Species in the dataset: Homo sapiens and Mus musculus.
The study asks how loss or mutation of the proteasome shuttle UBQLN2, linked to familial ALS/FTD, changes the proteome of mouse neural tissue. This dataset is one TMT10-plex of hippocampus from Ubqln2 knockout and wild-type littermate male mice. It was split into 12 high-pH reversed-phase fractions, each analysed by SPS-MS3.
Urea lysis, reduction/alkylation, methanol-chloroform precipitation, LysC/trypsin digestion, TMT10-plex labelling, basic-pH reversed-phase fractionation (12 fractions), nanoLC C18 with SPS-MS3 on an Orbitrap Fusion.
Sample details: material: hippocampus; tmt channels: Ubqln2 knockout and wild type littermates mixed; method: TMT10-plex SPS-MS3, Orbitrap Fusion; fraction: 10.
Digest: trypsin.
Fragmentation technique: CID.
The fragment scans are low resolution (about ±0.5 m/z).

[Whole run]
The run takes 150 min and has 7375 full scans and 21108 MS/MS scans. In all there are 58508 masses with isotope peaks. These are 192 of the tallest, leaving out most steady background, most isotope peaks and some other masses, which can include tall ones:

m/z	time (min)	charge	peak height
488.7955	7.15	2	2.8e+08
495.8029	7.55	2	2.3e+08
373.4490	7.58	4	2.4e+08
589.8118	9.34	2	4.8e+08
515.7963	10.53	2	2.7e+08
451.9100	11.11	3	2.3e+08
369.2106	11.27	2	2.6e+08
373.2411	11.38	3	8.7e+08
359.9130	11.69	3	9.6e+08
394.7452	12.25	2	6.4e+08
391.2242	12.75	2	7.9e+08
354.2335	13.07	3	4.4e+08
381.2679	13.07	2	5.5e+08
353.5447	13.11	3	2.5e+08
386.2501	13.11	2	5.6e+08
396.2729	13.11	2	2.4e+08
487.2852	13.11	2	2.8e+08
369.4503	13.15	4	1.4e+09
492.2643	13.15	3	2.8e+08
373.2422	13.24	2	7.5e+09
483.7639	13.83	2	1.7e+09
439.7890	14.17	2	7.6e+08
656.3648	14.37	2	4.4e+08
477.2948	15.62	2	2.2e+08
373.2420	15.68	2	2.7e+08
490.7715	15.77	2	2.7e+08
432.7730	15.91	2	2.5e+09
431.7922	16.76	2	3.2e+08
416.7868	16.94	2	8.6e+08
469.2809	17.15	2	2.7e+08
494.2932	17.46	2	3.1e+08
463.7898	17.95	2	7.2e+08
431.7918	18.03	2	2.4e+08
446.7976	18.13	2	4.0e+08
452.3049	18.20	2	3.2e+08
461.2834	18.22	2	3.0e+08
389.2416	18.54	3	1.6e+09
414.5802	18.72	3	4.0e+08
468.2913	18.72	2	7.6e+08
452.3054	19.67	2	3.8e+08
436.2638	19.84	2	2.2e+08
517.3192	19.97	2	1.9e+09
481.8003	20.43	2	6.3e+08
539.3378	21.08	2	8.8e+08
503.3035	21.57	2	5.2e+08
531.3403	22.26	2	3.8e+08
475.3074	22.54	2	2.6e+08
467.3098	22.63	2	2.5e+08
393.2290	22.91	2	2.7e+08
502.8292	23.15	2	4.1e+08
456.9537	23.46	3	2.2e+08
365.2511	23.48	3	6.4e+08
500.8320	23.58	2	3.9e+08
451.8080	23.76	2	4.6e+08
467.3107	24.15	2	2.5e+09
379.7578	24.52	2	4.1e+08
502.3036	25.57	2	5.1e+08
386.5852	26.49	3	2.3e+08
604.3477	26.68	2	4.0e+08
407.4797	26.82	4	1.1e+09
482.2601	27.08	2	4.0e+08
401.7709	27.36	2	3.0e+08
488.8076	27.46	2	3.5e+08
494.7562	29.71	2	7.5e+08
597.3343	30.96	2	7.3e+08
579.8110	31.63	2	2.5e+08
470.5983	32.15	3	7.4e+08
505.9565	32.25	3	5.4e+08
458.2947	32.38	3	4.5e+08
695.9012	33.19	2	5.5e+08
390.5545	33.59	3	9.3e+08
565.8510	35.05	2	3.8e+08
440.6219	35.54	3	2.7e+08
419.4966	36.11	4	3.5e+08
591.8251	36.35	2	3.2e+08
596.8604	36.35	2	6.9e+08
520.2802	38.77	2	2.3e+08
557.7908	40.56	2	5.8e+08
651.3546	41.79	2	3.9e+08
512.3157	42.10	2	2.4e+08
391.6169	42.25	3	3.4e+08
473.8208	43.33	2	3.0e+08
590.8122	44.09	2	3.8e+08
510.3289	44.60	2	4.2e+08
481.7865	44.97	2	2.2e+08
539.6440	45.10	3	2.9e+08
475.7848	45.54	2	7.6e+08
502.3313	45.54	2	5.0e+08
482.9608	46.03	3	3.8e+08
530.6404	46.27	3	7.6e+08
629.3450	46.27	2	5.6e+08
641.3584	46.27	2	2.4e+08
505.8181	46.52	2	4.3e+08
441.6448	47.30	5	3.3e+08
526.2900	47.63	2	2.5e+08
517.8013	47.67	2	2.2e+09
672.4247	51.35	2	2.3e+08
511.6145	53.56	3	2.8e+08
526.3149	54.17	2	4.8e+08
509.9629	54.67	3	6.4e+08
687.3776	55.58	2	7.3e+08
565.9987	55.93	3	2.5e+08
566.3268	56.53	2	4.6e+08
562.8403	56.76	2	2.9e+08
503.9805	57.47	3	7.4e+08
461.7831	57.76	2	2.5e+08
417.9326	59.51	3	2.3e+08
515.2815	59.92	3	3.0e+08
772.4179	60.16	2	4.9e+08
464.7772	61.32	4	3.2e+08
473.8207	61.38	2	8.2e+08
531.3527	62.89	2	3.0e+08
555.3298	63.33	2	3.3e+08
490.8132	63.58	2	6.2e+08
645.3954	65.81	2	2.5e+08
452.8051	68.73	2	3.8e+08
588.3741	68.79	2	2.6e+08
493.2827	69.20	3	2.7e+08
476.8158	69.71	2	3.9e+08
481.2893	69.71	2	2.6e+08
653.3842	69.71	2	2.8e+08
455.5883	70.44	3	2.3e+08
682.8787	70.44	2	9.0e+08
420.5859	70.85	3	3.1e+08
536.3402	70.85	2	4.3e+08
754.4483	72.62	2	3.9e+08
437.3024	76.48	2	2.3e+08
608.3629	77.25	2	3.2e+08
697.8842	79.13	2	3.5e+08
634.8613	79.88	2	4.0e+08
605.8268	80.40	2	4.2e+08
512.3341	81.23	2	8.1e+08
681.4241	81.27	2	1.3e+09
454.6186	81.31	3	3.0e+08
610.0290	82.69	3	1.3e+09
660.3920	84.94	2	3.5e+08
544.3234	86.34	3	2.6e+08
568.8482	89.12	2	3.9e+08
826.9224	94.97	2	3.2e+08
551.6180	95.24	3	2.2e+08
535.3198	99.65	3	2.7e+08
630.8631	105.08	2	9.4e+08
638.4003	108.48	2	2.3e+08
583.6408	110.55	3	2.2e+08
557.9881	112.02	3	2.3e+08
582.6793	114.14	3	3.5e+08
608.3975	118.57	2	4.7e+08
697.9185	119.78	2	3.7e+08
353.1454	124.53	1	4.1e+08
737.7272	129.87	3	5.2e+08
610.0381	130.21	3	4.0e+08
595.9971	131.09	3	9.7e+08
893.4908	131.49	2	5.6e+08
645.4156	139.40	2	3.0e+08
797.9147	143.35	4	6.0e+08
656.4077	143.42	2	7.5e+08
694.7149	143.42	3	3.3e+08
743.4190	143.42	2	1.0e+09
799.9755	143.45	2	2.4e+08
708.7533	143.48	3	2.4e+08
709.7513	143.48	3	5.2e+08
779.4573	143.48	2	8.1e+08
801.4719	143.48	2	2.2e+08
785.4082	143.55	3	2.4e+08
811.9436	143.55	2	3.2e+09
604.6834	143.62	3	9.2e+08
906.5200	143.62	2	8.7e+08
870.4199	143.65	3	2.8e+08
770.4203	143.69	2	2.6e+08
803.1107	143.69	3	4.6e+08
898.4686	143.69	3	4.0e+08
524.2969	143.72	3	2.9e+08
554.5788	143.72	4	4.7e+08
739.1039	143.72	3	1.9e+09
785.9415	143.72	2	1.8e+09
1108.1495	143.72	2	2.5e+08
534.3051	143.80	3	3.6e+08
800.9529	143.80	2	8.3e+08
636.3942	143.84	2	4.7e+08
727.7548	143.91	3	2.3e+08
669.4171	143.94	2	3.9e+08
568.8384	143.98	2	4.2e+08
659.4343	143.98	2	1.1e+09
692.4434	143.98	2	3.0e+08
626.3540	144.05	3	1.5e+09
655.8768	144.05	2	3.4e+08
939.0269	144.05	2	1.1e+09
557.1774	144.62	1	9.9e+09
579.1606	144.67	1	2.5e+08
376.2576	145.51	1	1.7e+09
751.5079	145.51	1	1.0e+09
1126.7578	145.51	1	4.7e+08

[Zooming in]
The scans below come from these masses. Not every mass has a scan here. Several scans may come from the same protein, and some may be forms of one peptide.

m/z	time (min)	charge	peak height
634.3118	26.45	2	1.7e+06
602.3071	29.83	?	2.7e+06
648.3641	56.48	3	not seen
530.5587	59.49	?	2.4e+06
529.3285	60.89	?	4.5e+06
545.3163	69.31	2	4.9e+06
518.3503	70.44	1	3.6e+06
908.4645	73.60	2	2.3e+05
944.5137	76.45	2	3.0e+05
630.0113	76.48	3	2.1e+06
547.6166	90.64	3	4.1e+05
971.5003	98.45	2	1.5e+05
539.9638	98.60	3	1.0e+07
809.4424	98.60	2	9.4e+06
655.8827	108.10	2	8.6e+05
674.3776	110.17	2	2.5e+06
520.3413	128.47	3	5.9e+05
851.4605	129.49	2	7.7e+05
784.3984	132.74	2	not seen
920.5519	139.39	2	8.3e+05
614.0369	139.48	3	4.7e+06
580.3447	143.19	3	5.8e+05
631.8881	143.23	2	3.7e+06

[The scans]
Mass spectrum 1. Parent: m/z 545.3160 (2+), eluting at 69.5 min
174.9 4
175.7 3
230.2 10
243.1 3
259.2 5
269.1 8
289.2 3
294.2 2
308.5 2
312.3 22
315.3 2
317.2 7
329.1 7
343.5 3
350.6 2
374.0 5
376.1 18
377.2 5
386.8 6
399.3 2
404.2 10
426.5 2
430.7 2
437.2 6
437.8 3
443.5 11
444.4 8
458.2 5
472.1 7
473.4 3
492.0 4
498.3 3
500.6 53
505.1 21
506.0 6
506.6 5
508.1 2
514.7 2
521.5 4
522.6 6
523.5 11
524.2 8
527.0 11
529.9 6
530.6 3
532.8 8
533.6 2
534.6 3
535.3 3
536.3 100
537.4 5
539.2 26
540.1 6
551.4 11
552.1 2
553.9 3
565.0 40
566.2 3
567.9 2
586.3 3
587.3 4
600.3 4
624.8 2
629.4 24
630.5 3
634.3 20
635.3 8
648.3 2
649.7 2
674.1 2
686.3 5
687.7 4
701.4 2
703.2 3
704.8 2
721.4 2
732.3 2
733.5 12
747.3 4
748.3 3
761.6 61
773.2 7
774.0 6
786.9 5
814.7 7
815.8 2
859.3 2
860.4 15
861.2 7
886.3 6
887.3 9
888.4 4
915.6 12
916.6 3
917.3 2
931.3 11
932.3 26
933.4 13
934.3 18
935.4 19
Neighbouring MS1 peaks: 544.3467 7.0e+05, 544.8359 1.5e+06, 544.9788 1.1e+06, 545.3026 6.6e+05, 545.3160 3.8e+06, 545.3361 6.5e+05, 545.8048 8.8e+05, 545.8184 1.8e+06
Best hit: [TMT6plex]-SSFPLPGR
Probability correct: 95%
Protein: NF-kappa-B inhibitor-interacting Ras-like protein 1 (Nkiras1, Q8CEC5)
Assignments:
  329.1 y3
  539.2 y5
  317.2 b1
  404.2 b2
  551.4 b3
  648.3 b4
  761.6 b5
  915.6 b7
  312.3 y3-NH3
  289.2 a1
  523.5 a3
  536.3 precursor-H2O^2
  540.1 y5 M+1
  916.6 b7 M+1

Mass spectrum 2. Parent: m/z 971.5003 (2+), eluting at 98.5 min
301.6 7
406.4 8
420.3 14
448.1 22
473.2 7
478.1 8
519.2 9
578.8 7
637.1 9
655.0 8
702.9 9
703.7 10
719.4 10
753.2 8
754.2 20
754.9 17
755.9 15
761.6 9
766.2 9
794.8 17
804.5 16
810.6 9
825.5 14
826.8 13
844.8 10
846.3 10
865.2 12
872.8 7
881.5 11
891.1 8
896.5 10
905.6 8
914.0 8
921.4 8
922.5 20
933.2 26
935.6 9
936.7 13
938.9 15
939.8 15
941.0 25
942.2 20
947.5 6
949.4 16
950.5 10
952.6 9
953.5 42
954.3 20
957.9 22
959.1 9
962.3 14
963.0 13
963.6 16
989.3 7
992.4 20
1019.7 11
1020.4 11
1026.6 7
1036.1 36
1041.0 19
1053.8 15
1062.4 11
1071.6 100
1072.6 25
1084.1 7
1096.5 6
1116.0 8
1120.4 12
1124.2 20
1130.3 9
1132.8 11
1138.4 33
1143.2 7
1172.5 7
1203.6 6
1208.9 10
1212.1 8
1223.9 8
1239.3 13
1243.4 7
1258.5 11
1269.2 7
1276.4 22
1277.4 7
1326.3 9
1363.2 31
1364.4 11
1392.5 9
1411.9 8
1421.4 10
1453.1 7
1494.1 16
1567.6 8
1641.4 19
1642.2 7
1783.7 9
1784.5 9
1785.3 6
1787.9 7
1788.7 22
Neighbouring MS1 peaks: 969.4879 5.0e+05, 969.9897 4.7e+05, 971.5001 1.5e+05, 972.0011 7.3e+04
Best hit: [TMT6plex]-AFMSQQSETSLQSIR
Probability correct: 99%
Protein: Lysosomal-trafficking regulator (Lyst, P97412)
Assignments:
  804.5 y7
  933.2 y8
  1020.4 y9
  1276.4 y11
  1641.4 y14
  448.1 b2
  922.5 b6
  1138.4 b8
  1239.3 b9
  1326.3 b10
  1567.6 b12
  1130.3 y10-H2O
  1258.5 y11-H2O
  992.4 b7-NH3
  1120.4 b8-H2O
  420.3 a2
  766.2 a5
  962.3 precursor-H2O^2
  1277.4 y11 M+1
  1642.2 y14 M+1

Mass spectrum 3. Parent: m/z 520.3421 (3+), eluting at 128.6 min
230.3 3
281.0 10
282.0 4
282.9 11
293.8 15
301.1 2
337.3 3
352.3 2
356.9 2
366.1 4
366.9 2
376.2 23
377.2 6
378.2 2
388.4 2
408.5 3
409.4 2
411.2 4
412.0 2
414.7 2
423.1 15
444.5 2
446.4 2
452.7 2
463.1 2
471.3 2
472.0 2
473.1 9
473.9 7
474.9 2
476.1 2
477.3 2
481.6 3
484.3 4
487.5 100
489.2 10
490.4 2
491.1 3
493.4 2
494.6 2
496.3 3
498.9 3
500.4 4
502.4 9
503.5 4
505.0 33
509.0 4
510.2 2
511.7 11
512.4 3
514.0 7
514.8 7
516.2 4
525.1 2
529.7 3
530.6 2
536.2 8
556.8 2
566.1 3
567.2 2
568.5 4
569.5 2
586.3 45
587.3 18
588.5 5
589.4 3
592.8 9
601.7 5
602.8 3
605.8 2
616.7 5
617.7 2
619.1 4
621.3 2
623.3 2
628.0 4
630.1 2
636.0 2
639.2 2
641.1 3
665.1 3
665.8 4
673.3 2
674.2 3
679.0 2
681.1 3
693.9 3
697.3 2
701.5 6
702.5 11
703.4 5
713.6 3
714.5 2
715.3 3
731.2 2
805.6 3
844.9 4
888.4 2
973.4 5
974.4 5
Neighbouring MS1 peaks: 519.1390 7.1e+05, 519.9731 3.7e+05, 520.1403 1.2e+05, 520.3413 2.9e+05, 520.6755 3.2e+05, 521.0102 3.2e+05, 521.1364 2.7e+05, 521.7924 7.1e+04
Best hit: [TMT6plex]-RVVFLEPLK[TMT6plex]
Probability correct: 99%
Protein: Amphoterin-induced protein 2 (Amigo2, Q80ZD9)
Assignments:
  376.2 y1
  489.2 y2
  586.3 y3
  293.8 y3^2
  423.1 b5^2
  487.5 b6^2
  536.2 b7^2
  592.8 b8^2
  377.2 y1 M+1
  490.4 y2 M+1

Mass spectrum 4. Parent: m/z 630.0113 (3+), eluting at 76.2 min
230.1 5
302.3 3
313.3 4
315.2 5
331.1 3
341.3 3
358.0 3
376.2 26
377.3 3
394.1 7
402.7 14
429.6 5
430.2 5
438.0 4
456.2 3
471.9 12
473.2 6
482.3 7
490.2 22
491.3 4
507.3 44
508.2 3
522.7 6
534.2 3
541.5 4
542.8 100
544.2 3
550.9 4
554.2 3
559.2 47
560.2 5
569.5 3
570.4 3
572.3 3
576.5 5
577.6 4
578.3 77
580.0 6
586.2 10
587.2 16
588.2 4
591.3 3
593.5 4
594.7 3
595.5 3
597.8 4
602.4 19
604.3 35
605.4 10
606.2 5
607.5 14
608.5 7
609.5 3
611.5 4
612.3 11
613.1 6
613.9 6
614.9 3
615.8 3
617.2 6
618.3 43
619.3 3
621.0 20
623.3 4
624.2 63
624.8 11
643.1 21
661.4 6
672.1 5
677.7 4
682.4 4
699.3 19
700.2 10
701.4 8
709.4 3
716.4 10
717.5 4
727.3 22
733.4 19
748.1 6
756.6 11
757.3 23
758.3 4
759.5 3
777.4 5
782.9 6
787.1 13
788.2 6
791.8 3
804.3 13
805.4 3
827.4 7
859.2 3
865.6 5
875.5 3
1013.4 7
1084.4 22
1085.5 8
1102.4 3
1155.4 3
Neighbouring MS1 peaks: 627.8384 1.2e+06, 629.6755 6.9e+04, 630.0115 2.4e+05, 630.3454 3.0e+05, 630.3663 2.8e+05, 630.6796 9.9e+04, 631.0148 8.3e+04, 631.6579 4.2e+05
Best hit: [TMT6plex]-DQLIQDAAAENNK[TMT6plex]
Probability correct: 99%
Protein: Golgb1 protein (Golgb1, B2RWW2)
Assignments:
  376.2 y1
  490.2 y2
  604.3 y3
  733.4 y4
  804.3 y5
  402.7 y5^2
  699.3 b4
  827.4 b5
  471.9 b6^2
  1013.4 b7
  507.3 b7^2
  1084.4 b8
  542.8 b8^2
  578.3 b9^2
  757.3 b12^2
  716.4 y4-NH3
  587.2 y3-NH3 or y9-NH3^2
  643.1 b10^2 or y10-H2O^2
  624.2 precursor-H2O^3
  377.3 y1 M+1
  491.3 y2 M+1
  605.4 y3 M+1
  700.2 b4 M+1
  717.5 y4-NH3 M+1
  805.4 y5 M+1
  1085.5 b8 M+1

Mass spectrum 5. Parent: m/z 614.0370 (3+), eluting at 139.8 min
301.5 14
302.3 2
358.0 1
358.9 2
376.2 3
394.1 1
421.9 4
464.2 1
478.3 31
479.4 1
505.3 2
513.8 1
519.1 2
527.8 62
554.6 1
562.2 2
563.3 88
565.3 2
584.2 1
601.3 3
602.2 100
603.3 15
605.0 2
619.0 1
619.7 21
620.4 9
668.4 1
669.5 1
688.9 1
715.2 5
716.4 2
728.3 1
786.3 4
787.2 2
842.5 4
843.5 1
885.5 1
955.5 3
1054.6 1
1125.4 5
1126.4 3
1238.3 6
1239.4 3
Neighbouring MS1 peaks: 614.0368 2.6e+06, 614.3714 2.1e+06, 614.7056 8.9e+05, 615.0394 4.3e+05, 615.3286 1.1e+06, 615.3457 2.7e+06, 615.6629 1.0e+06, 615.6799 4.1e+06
Best hit: [TMT6plex]-QELQNLVAIPEK[TMT6plex]
Probability correct: 99%
Protein: bMERB domain-containing protein 1 (Bmerb1, Q8R1Y2)
Assignments:
  376.2 y1
  505.3 y2
  602.2 y3
  301.5 y3^2
  715.2 y4
  786.3 y5
  842.5 b5
  955.5 b6
  478.3 b6^2
  527.8 b7^2
  1125.4 b8
  563.3 b8^2
  619.7 b9^2
  603.3 y3 M+1
  716.4 y4 M+1
  787.2 y5 M+1
  843.5 b5 M+1
  1126.4 b8 M+1

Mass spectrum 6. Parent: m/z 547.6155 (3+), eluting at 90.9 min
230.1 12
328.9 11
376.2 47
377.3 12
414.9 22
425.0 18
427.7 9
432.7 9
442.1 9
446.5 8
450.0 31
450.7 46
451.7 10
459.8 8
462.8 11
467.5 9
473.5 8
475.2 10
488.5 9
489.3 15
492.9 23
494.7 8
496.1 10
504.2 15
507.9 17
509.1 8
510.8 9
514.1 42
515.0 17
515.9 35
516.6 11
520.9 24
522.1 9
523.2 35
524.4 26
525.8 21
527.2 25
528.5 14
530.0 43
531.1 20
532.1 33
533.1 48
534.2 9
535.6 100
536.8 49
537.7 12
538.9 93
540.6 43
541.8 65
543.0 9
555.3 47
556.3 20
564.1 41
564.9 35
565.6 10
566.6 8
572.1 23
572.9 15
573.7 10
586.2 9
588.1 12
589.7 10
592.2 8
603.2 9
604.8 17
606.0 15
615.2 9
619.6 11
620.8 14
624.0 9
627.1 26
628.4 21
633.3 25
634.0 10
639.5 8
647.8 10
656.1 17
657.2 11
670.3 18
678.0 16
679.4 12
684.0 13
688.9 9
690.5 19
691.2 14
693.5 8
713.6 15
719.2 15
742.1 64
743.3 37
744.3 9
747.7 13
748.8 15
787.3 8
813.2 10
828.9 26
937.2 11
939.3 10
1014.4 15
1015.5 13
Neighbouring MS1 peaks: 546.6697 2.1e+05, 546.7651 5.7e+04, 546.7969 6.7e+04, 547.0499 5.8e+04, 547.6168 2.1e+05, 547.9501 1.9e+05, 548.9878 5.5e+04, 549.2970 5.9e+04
Best hit: [TMT6plex]-IVITGDADIDHDQ
Probability correct: 99%
Protein: Band 4.1-like protein 3 (Epb41l3, Q9WV92) (or a close relative)
Assignments:
  514.1 y4
  627.1 y5
  742.1 y6
  813.2 y7
  442.1 b2
  555.3 b3
  414.9 b6^2
  450.7 b7^2
  1014.4 b8
  507.9 b8^2
  564.1 b9^2
  690.5 b11^2
  541.8 precursor-H2O^3
  515.0 y4 M+1
  556.3 b3 M+1
  743.3 y6 M+1

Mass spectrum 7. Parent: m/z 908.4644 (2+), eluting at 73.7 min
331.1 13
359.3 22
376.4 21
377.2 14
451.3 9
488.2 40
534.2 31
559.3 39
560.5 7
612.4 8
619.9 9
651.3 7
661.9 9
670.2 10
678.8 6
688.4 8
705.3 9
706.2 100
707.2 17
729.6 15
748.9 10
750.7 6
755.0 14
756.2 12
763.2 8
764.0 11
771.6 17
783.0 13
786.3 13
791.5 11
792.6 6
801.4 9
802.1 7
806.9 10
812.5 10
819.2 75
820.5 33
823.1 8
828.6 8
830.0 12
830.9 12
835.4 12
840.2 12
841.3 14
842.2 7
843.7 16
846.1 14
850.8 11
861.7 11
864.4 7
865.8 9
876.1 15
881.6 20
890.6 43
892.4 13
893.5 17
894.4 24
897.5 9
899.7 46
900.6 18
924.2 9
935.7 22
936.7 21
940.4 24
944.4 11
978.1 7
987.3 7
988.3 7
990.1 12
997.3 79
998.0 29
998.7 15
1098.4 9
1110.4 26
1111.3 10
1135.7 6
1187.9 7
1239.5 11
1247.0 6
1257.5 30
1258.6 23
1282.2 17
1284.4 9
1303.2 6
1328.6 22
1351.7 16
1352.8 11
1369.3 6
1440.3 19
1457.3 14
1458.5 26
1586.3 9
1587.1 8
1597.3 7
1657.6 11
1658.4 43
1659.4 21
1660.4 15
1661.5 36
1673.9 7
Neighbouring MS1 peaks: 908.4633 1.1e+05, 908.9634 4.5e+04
Best hit: [TMT6plex]-EEAFISSC[Carbamidomethyl]ESAK[TMT6plex]
Probability correct: 99%
Protein: Lysosomal-trafficking regulator (Lyst, P97412)
Assignments:
  376.4 y1
  534.2 y3
  823.1 y5
  997.3 y7
  1110.4 y8
  1257.5 y9
  1328.6 y10
  359.3 b1
  488.2 b2
  559.3 b3
  706.2 b4
  819.2 b5
  1369.3 b10
  1239.5 y9-H2O
  801.4 b5-H2O
  331.1 a1
  899.7 precursor-H2O^2
  560.5 b3 M+1
  707.2 b4 M+1
  1111.3 y8 M+1
  1258.6 y9 M+1

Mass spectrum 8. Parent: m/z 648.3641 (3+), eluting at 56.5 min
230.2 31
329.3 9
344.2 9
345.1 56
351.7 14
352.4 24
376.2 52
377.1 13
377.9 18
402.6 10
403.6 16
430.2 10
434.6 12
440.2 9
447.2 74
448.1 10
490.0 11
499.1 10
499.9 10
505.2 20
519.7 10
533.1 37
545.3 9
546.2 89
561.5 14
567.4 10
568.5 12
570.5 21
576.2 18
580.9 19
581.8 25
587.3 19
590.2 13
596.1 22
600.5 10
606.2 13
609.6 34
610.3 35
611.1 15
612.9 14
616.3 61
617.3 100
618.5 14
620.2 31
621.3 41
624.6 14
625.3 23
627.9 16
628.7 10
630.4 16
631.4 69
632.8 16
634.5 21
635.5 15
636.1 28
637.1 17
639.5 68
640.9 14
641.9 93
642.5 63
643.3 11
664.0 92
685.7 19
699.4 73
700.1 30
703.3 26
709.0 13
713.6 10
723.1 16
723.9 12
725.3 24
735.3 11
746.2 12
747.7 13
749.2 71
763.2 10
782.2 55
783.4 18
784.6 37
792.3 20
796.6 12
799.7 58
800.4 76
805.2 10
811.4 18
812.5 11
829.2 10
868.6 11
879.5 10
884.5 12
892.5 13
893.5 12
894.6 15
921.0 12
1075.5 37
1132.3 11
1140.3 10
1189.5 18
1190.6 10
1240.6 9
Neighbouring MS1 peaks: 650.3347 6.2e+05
Best hit: [TMT6plex]-DPGPEGPPVGGHAVAK[TMT6plex]
Probability correct: 99%
Protein: KICSTOR complex protein SZT2 (Szt2, A2A9C3)
Assignments:
  376.2 y1
  447.2 y2
  546.2 y3
  617.3 y4
  811.4 y6
  533.1 y9^2
  610.3 y11^2
  800.4 y15^2
  345.1 b1
  499.1 b3
  725.3 b5
  782.2 b6
  1075.5 b9
  1189.5 b11
  664.0 b12^2
  699.4 b13^2
  749.2 b14^2
  784.6 b15^2
  430.2 y2-NH3
  642.5 precursor-H2O^3
  377.1 y1 M+1
  448.1 y2 M+1
  812.5 y6 M+1
  1190.6 b11 M+1

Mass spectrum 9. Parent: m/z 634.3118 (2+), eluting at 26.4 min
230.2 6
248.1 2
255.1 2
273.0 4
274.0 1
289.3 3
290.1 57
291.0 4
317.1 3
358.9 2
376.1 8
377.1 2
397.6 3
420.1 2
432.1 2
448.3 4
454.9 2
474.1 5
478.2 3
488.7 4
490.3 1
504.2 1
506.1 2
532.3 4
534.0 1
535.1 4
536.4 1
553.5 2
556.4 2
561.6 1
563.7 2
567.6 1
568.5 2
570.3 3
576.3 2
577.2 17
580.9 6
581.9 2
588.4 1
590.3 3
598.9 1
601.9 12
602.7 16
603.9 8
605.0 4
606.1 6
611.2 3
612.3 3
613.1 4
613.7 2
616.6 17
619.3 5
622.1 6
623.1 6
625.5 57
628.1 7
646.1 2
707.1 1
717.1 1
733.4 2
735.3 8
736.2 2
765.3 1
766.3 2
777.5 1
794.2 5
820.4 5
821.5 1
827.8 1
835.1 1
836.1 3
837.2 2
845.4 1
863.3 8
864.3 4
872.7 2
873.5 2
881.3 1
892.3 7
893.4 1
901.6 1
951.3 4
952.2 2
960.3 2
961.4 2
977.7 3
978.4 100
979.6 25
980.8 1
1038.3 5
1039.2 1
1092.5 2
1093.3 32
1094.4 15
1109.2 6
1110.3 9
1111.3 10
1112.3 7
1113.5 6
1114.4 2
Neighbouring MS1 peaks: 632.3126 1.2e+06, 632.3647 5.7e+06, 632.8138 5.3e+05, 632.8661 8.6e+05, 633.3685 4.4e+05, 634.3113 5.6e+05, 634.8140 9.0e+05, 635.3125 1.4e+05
Best hit: [TMT6plex]-SMSSLQDDR
Probability correct: 99%
Protein: Golgb1 protein (Golgb1, B2RWW2)
Assignments:
  290.1 y2
  733.4 y6
  820.4 y7
  951.3 y8
  317.1 b1
  448.3 b2
  535.1 b3
  622.1 b4
  735.3 b5
  863.3 b6
  978.4 b7
  1093.3 b8
  273.0 y2-NH3
  628.1 y5-H2O
  961.4 b7-NH3
  289.3 a1
  625.5 precursor-H2O^2
  736.2 b5 M+1
  821.5 y7 M+1
  864.3 b6 M+1
  952.2 y8 M+1
  979.6 b7 M+1
  1094.4 b8 M+1

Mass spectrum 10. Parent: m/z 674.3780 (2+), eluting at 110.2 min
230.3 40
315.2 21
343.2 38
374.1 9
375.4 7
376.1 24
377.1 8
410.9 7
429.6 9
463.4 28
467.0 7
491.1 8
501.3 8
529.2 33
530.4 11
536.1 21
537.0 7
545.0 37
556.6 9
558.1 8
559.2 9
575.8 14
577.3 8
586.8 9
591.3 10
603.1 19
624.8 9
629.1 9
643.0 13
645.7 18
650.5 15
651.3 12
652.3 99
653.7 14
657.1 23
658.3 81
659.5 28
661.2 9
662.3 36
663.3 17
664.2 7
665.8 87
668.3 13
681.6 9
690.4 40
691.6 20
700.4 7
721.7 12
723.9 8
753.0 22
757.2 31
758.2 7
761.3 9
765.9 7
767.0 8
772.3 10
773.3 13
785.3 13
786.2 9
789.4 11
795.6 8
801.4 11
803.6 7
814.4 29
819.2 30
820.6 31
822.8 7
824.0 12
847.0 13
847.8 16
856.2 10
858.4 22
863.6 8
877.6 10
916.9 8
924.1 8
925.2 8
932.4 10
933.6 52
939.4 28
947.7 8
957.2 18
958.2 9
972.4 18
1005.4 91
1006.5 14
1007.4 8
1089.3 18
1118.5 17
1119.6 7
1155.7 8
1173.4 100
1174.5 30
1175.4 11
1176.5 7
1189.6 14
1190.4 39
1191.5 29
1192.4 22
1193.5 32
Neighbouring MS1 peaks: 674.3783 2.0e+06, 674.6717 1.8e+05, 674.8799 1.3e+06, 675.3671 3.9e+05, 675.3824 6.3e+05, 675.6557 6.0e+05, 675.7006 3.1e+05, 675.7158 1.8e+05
Best hit: [TMT6plex]-LWEVTVTDR
Probability correct: 99%
Protein: NF-kappa-B inhibitor-interacting Ras-like protein 1 (Nkiras1, Q8CEC5)
Assignments:
  591.3 y5
  690.4 y6
  819.2 y7
  1005.4 y8
  343.2 b1
  529.2 b2
  658.3 b3
  757.2 b4
  858.4 b5
  1173.4 b8
  939.4 b6-H2O
  1155.7 b8-H2O
  315.2 a1
  501.3 a2
  530.4 b2 M+1
  691.6 y6 M+1
  758.2 b4 M+1
  1006.5 y8 M+1
  1174.5 b8 M+1

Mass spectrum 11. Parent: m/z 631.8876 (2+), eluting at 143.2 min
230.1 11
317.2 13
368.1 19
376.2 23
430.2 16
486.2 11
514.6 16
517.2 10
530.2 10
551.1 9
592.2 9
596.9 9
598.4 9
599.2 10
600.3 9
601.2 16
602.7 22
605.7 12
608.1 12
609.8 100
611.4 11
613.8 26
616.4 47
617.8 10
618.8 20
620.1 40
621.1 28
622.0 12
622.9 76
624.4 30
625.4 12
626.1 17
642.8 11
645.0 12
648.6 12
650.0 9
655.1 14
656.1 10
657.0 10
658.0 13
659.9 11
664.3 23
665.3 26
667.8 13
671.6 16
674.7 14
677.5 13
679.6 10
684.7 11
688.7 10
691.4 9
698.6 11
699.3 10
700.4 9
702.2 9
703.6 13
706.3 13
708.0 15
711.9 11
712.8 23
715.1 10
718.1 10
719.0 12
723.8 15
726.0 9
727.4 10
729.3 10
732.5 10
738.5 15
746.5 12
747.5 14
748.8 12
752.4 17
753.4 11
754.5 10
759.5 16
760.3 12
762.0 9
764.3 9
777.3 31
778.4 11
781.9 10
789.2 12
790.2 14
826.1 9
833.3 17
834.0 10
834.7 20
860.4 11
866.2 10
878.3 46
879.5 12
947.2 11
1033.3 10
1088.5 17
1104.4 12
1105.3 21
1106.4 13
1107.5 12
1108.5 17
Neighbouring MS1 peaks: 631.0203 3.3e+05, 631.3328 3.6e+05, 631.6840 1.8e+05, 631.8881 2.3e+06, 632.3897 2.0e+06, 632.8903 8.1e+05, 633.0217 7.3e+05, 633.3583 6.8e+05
Best hit: [TMT6plex]-SISFLTPLR
Probability correct: 50%
Other contenders: [TMT6plex]-SLSFLTPLR, probability 50%
Protein: Endophilin-B2 (Sh3glb2, Q8R3V5)
Assignments for the first candidate:
  486.2 y4
  599.2 y5
  833.3 y7
  317.2 b1
  430.2 b2
  517.2 b3
  664.3 b4
  777.3 b5
  878.3 b6
  1088.5 b8
  860.4 b6-H2O
  622.9 precursor-H2O^2
  778.4 b5 M+1
  879.5 b6 M+1

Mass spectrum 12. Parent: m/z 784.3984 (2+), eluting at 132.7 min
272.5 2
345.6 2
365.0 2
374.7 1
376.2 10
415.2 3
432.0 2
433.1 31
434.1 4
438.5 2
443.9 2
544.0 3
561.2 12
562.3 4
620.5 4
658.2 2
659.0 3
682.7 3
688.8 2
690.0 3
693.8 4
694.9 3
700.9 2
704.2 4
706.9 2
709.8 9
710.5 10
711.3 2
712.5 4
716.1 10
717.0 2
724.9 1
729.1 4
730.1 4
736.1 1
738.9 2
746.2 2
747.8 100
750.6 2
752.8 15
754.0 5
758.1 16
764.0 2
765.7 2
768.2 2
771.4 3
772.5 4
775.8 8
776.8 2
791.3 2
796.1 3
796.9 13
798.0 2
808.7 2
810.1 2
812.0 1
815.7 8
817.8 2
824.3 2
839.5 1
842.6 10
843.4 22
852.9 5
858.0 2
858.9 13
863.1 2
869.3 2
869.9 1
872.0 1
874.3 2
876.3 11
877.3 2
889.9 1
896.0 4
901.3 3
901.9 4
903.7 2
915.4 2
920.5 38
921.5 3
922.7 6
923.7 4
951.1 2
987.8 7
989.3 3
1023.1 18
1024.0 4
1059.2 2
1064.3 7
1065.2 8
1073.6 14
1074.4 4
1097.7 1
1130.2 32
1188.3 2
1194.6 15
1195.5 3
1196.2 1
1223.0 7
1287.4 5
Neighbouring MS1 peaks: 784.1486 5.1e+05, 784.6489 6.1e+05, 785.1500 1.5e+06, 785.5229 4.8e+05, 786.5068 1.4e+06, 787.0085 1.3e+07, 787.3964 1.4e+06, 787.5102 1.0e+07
Best hit: no peptide assigned

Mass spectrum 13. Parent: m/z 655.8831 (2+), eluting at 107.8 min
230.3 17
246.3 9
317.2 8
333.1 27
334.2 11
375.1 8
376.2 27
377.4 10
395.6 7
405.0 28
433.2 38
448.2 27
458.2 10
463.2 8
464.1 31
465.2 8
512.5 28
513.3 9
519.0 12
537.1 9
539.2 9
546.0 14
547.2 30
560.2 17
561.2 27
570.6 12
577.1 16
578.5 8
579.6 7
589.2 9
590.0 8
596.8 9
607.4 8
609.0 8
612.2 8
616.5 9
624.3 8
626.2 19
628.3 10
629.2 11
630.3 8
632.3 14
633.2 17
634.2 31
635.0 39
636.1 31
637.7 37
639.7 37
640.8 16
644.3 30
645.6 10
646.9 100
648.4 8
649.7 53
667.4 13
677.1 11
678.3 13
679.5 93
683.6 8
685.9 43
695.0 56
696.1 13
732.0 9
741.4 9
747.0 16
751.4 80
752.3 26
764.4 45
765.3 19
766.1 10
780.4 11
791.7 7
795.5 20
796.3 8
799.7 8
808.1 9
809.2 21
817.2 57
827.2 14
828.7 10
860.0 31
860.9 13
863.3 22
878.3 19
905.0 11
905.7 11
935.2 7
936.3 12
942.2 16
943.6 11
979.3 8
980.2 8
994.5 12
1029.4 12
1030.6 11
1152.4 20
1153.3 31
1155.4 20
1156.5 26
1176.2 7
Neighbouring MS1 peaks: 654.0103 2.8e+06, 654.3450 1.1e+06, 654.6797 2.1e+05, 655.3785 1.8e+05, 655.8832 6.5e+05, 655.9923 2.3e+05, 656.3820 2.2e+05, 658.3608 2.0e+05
Best hit: [TMT6plex]-SMVSMLGK[TMT6plex]
Probability correct: 99%
Protein: Ubiquitin-associated protein 2-like (Ubap2l, Q80X50)
Assignments:
  376.2 y1
  433.2 y2
  764.4 y5
  863.3 y6
  994.5 y7
  317.2 b1
  448.2 b2
  547.2 b3
  634.2 b4
  878.3 b6
  646.9 precursor-H2O^2
  377.4 y1 M+1

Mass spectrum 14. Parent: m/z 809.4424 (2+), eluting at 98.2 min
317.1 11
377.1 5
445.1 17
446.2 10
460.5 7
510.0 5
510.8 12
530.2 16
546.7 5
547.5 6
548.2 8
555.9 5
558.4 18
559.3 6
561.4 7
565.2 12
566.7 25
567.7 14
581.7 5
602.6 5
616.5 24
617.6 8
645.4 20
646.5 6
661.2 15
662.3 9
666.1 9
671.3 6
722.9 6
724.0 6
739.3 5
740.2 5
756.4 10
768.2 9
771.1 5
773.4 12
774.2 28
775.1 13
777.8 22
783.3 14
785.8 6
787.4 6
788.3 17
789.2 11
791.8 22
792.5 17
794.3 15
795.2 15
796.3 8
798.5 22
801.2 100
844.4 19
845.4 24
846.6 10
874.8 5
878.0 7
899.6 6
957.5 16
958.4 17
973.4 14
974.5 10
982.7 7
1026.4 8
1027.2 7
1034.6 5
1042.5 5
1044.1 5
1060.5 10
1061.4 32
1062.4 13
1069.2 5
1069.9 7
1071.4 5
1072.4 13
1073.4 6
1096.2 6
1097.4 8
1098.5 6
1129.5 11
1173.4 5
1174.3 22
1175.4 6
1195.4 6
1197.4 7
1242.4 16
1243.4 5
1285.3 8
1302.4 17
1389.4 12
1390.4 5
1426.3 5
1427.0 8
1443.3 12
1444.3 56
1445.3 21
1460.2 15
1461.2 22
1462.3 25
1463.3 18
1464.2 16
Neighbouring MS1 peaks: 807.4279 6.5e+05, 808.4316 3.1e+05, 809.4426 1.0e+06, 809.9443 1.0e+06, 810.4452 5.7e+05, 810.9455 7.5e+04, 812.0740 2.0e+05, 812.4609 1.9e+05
Best hit: [TMT6plex]-SQLSQALNGLSDR
Probability correct: 99%
Protein: E3 ubiquitin-protein ligase TRIM9 (Trim9, Q8C7M3)
Assignments:
  377.1 y3
  661.2 y6
  774.2 y7
  845.4 y8
  973.4 y9
  1060.5 y10
  317.1 b1
  445.1 b2
  558.4 b3
  645.4 b4
  773.4 b5
  844.4 b6
  957.5 b7
  1071.4 b8
  1042.5 y10-H2O
  530.2 a3 or y5-NH3
  756.4 b5-NH3 or y7-H2O
  801.2 precursor-NH3^2
  559.3 b3 M+1
  646.5 b4 M+1
  775.1 y7 M+1
  974.5 y9 M+1

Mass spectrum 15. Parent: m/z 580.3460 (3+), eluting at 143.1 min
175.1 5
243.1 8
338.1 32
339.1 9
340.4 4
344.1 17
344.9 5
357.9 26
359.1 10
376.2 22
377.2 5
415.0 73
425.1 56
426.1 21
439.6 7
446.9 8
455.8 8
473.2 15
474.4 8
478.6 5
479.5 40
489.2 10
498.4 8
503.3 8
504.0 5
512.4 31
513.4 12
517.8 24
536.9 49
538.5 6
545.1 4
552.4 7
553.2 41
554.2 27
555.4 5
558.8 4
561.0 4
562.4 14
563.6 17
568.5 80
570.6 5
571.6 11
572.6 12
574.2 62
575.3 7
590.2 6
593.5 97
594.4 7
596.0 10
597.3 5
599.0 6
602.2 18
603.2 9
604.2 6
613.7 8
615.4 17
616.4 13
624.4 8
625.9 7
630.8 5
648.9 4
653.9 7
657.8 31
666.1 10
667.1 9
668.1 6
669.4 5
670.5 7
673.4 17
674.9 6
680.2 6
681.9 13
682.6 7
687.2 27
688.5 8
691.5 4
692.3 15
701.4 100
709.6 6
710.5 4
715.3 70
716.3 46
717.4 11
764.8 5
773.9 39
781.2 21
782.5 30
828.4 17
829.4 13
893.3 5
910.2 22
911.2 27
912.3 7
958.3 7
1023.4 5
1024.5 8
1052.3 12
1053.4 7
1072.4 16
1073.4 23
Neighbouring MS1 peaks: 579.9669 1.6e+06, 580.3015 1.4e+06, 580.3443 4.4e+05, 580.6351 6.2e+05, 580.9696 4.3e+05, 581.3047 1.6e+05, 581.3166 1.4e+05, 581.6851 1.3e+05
Best hit: [TMT6plex]-EDELIQK[TMT6plex]IHR
Probability correct: 99%
Protein: bMERB domain-containing protein 1 (Bmerb1, Q8R1Y2)
Assignments:
  175.1 y1
  425.1 y3
  782.5 y4
  455.8 y5^2
  512.4 y6^2
  415.0 b5^2
  479.5 b6^2
  657.8 b7^2
  773.9 b9-H2O^2
  574.2 precursor-H2O^3
  426.1 y3 M+1

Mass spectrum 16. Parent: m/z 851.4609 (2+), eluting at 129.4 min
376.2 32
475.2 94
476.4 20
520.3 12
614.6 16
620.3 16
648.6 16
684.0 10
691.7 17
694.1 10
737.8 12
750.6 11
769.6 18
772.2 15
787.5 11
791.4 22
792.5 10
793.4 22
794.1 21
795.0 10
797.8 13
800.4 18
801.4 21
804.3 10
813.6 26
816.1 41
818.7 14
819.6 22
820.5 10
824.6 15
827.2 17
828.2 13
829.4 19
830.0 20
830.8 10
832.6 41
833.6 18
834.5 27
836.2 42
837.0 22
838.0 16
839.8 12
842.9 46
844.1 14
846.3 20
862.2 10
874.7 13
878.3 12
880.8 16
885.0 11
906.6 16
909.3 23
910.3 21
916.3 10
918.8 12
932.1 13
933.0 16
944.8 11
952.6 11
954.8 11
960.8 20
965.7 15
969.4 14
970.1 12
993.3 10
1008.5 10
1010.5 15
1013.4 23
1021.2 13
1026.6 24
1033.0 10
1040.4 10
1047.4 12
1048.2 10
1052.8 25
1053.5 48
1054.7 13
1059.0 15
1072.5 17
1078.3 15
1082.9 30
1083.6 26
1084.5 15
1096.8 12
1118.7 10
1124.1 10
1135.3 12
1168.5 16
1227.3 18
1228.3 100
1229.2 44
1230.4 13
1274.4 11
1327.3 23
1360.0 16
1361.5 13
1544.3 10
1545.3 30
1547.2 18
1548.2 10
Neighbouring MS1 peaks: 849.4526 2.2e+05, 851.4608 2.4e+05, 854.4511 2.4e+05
Best hit: [TMT6plex]-LSSFESMTDVK[TMT6plex]
Probability correct: 90%
Protein: Lysosomal-trafficking regulator (Lyst, P97412)
Assignments:
  376.2 y1
  475.2 y2
  909.3 y6
  793.4 b5
  476.4 y2 M+1

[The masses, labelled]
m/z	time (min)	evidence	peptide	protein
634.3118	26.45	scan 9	[TMT6plex]-SMSSLQDDR	Golgb1
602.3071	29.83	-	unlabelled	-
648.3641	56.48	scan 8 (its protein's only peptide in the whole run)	[TMT6plex]-DPGPEGPPVGGHAVAK[TMT6plex]	Szt2 (rests on one peptide)
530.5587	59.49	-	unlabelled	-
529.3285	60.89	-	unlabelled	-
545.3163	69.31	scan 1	[TMT6plex]-SSFPLPGR	Nkiras1
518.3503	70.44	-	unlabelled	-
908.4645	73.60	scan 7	[TMT6plex]-EEAFISSC[Carbamidomethyl]ESAK[TMT6plex]	Lyst
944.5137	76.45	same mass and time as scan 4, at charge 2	[TMT6plex]-DQLIQDAAAENNK[TMT6plex]	Golgb1
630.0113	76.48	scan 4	[TMT6plex]-DQLIQDAAAENNK[TMT6plex]	Golgb1
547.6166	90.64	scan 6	[TMT6plex]-IVITGDADIDHDQ	Epb41l3 (or a close relative)
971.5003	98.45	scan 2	[TMT6plex]-AFMSQQSETSLQSIR	Lyst
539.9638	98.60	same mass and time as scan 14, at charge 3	[TMT6plex]-SQLSQALNGLSDR	Trim9
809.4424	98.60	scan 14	[TMT6plex]-SQLSQALNGLSDR	Trim9
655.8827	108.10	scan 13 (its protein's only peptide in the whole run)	[TMT6plex]-SMVSMLGK[TMT6plex]	Ubap2l (rests on one peptide)
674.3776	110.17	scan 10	[TMT6plex]-LWEVTVTDR	Nkiras1
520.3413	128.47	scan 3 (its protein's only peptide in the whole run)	[TMT6plex]-RVVFLEPLK[TMT6plex]	Amigo2 (rests on one peptide)
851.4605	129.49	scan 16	[TMT6plex]-LSSFESMTDVK[TMT6plex]	Lyst
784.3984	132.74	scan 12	unlabelled	-
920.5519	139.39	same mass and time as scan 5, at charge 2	[TMT6plex]-QELQNLVAIPEK[TMT6plex]	Bmerb1
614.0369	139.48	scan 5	[TMT6plex]-QELQNLVAIPEK[TMT6plex]	Bmerb1
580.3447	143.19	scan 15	[TMT6plex]-EDELIQK[TMT6plex]IHR	Bmerb1
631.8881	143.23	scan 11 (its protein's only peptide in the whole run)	[TMT6plex]-SISFLTPLR (I or L uncertain)	Sh3glb2 (rests on one peptide)

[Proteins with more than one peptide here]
- Scans 1 and 10: 2 peptides of NF-kappa-B inhibitor-interacting Ras-like protein 1 (Nkiras1, Q8CEC5). These scans cover residues 146-154 and 175-182 of its 192 residues.
- Scans 2, 7 and 16: 3 peptides of Lysosomal-trafficking regulator (Lyst, P97412). These scans cover residues 1083-1097, 2151-2162 and 3268-3278 of its 3788 residues.
- Scans 4 and 9: 2 peptides of Golgb1 protein (Golgb1, B2RWW2). These scans cover residues 2181-2189 and 2483-2495 of its 3238 residues.
- Scans 5 and 15: 2 peptides of bMERB domain-containing protein 1 (Bmerb1, Q8R1Y2). These scans cover residues 91-102 and 112-121 of its 203 residues.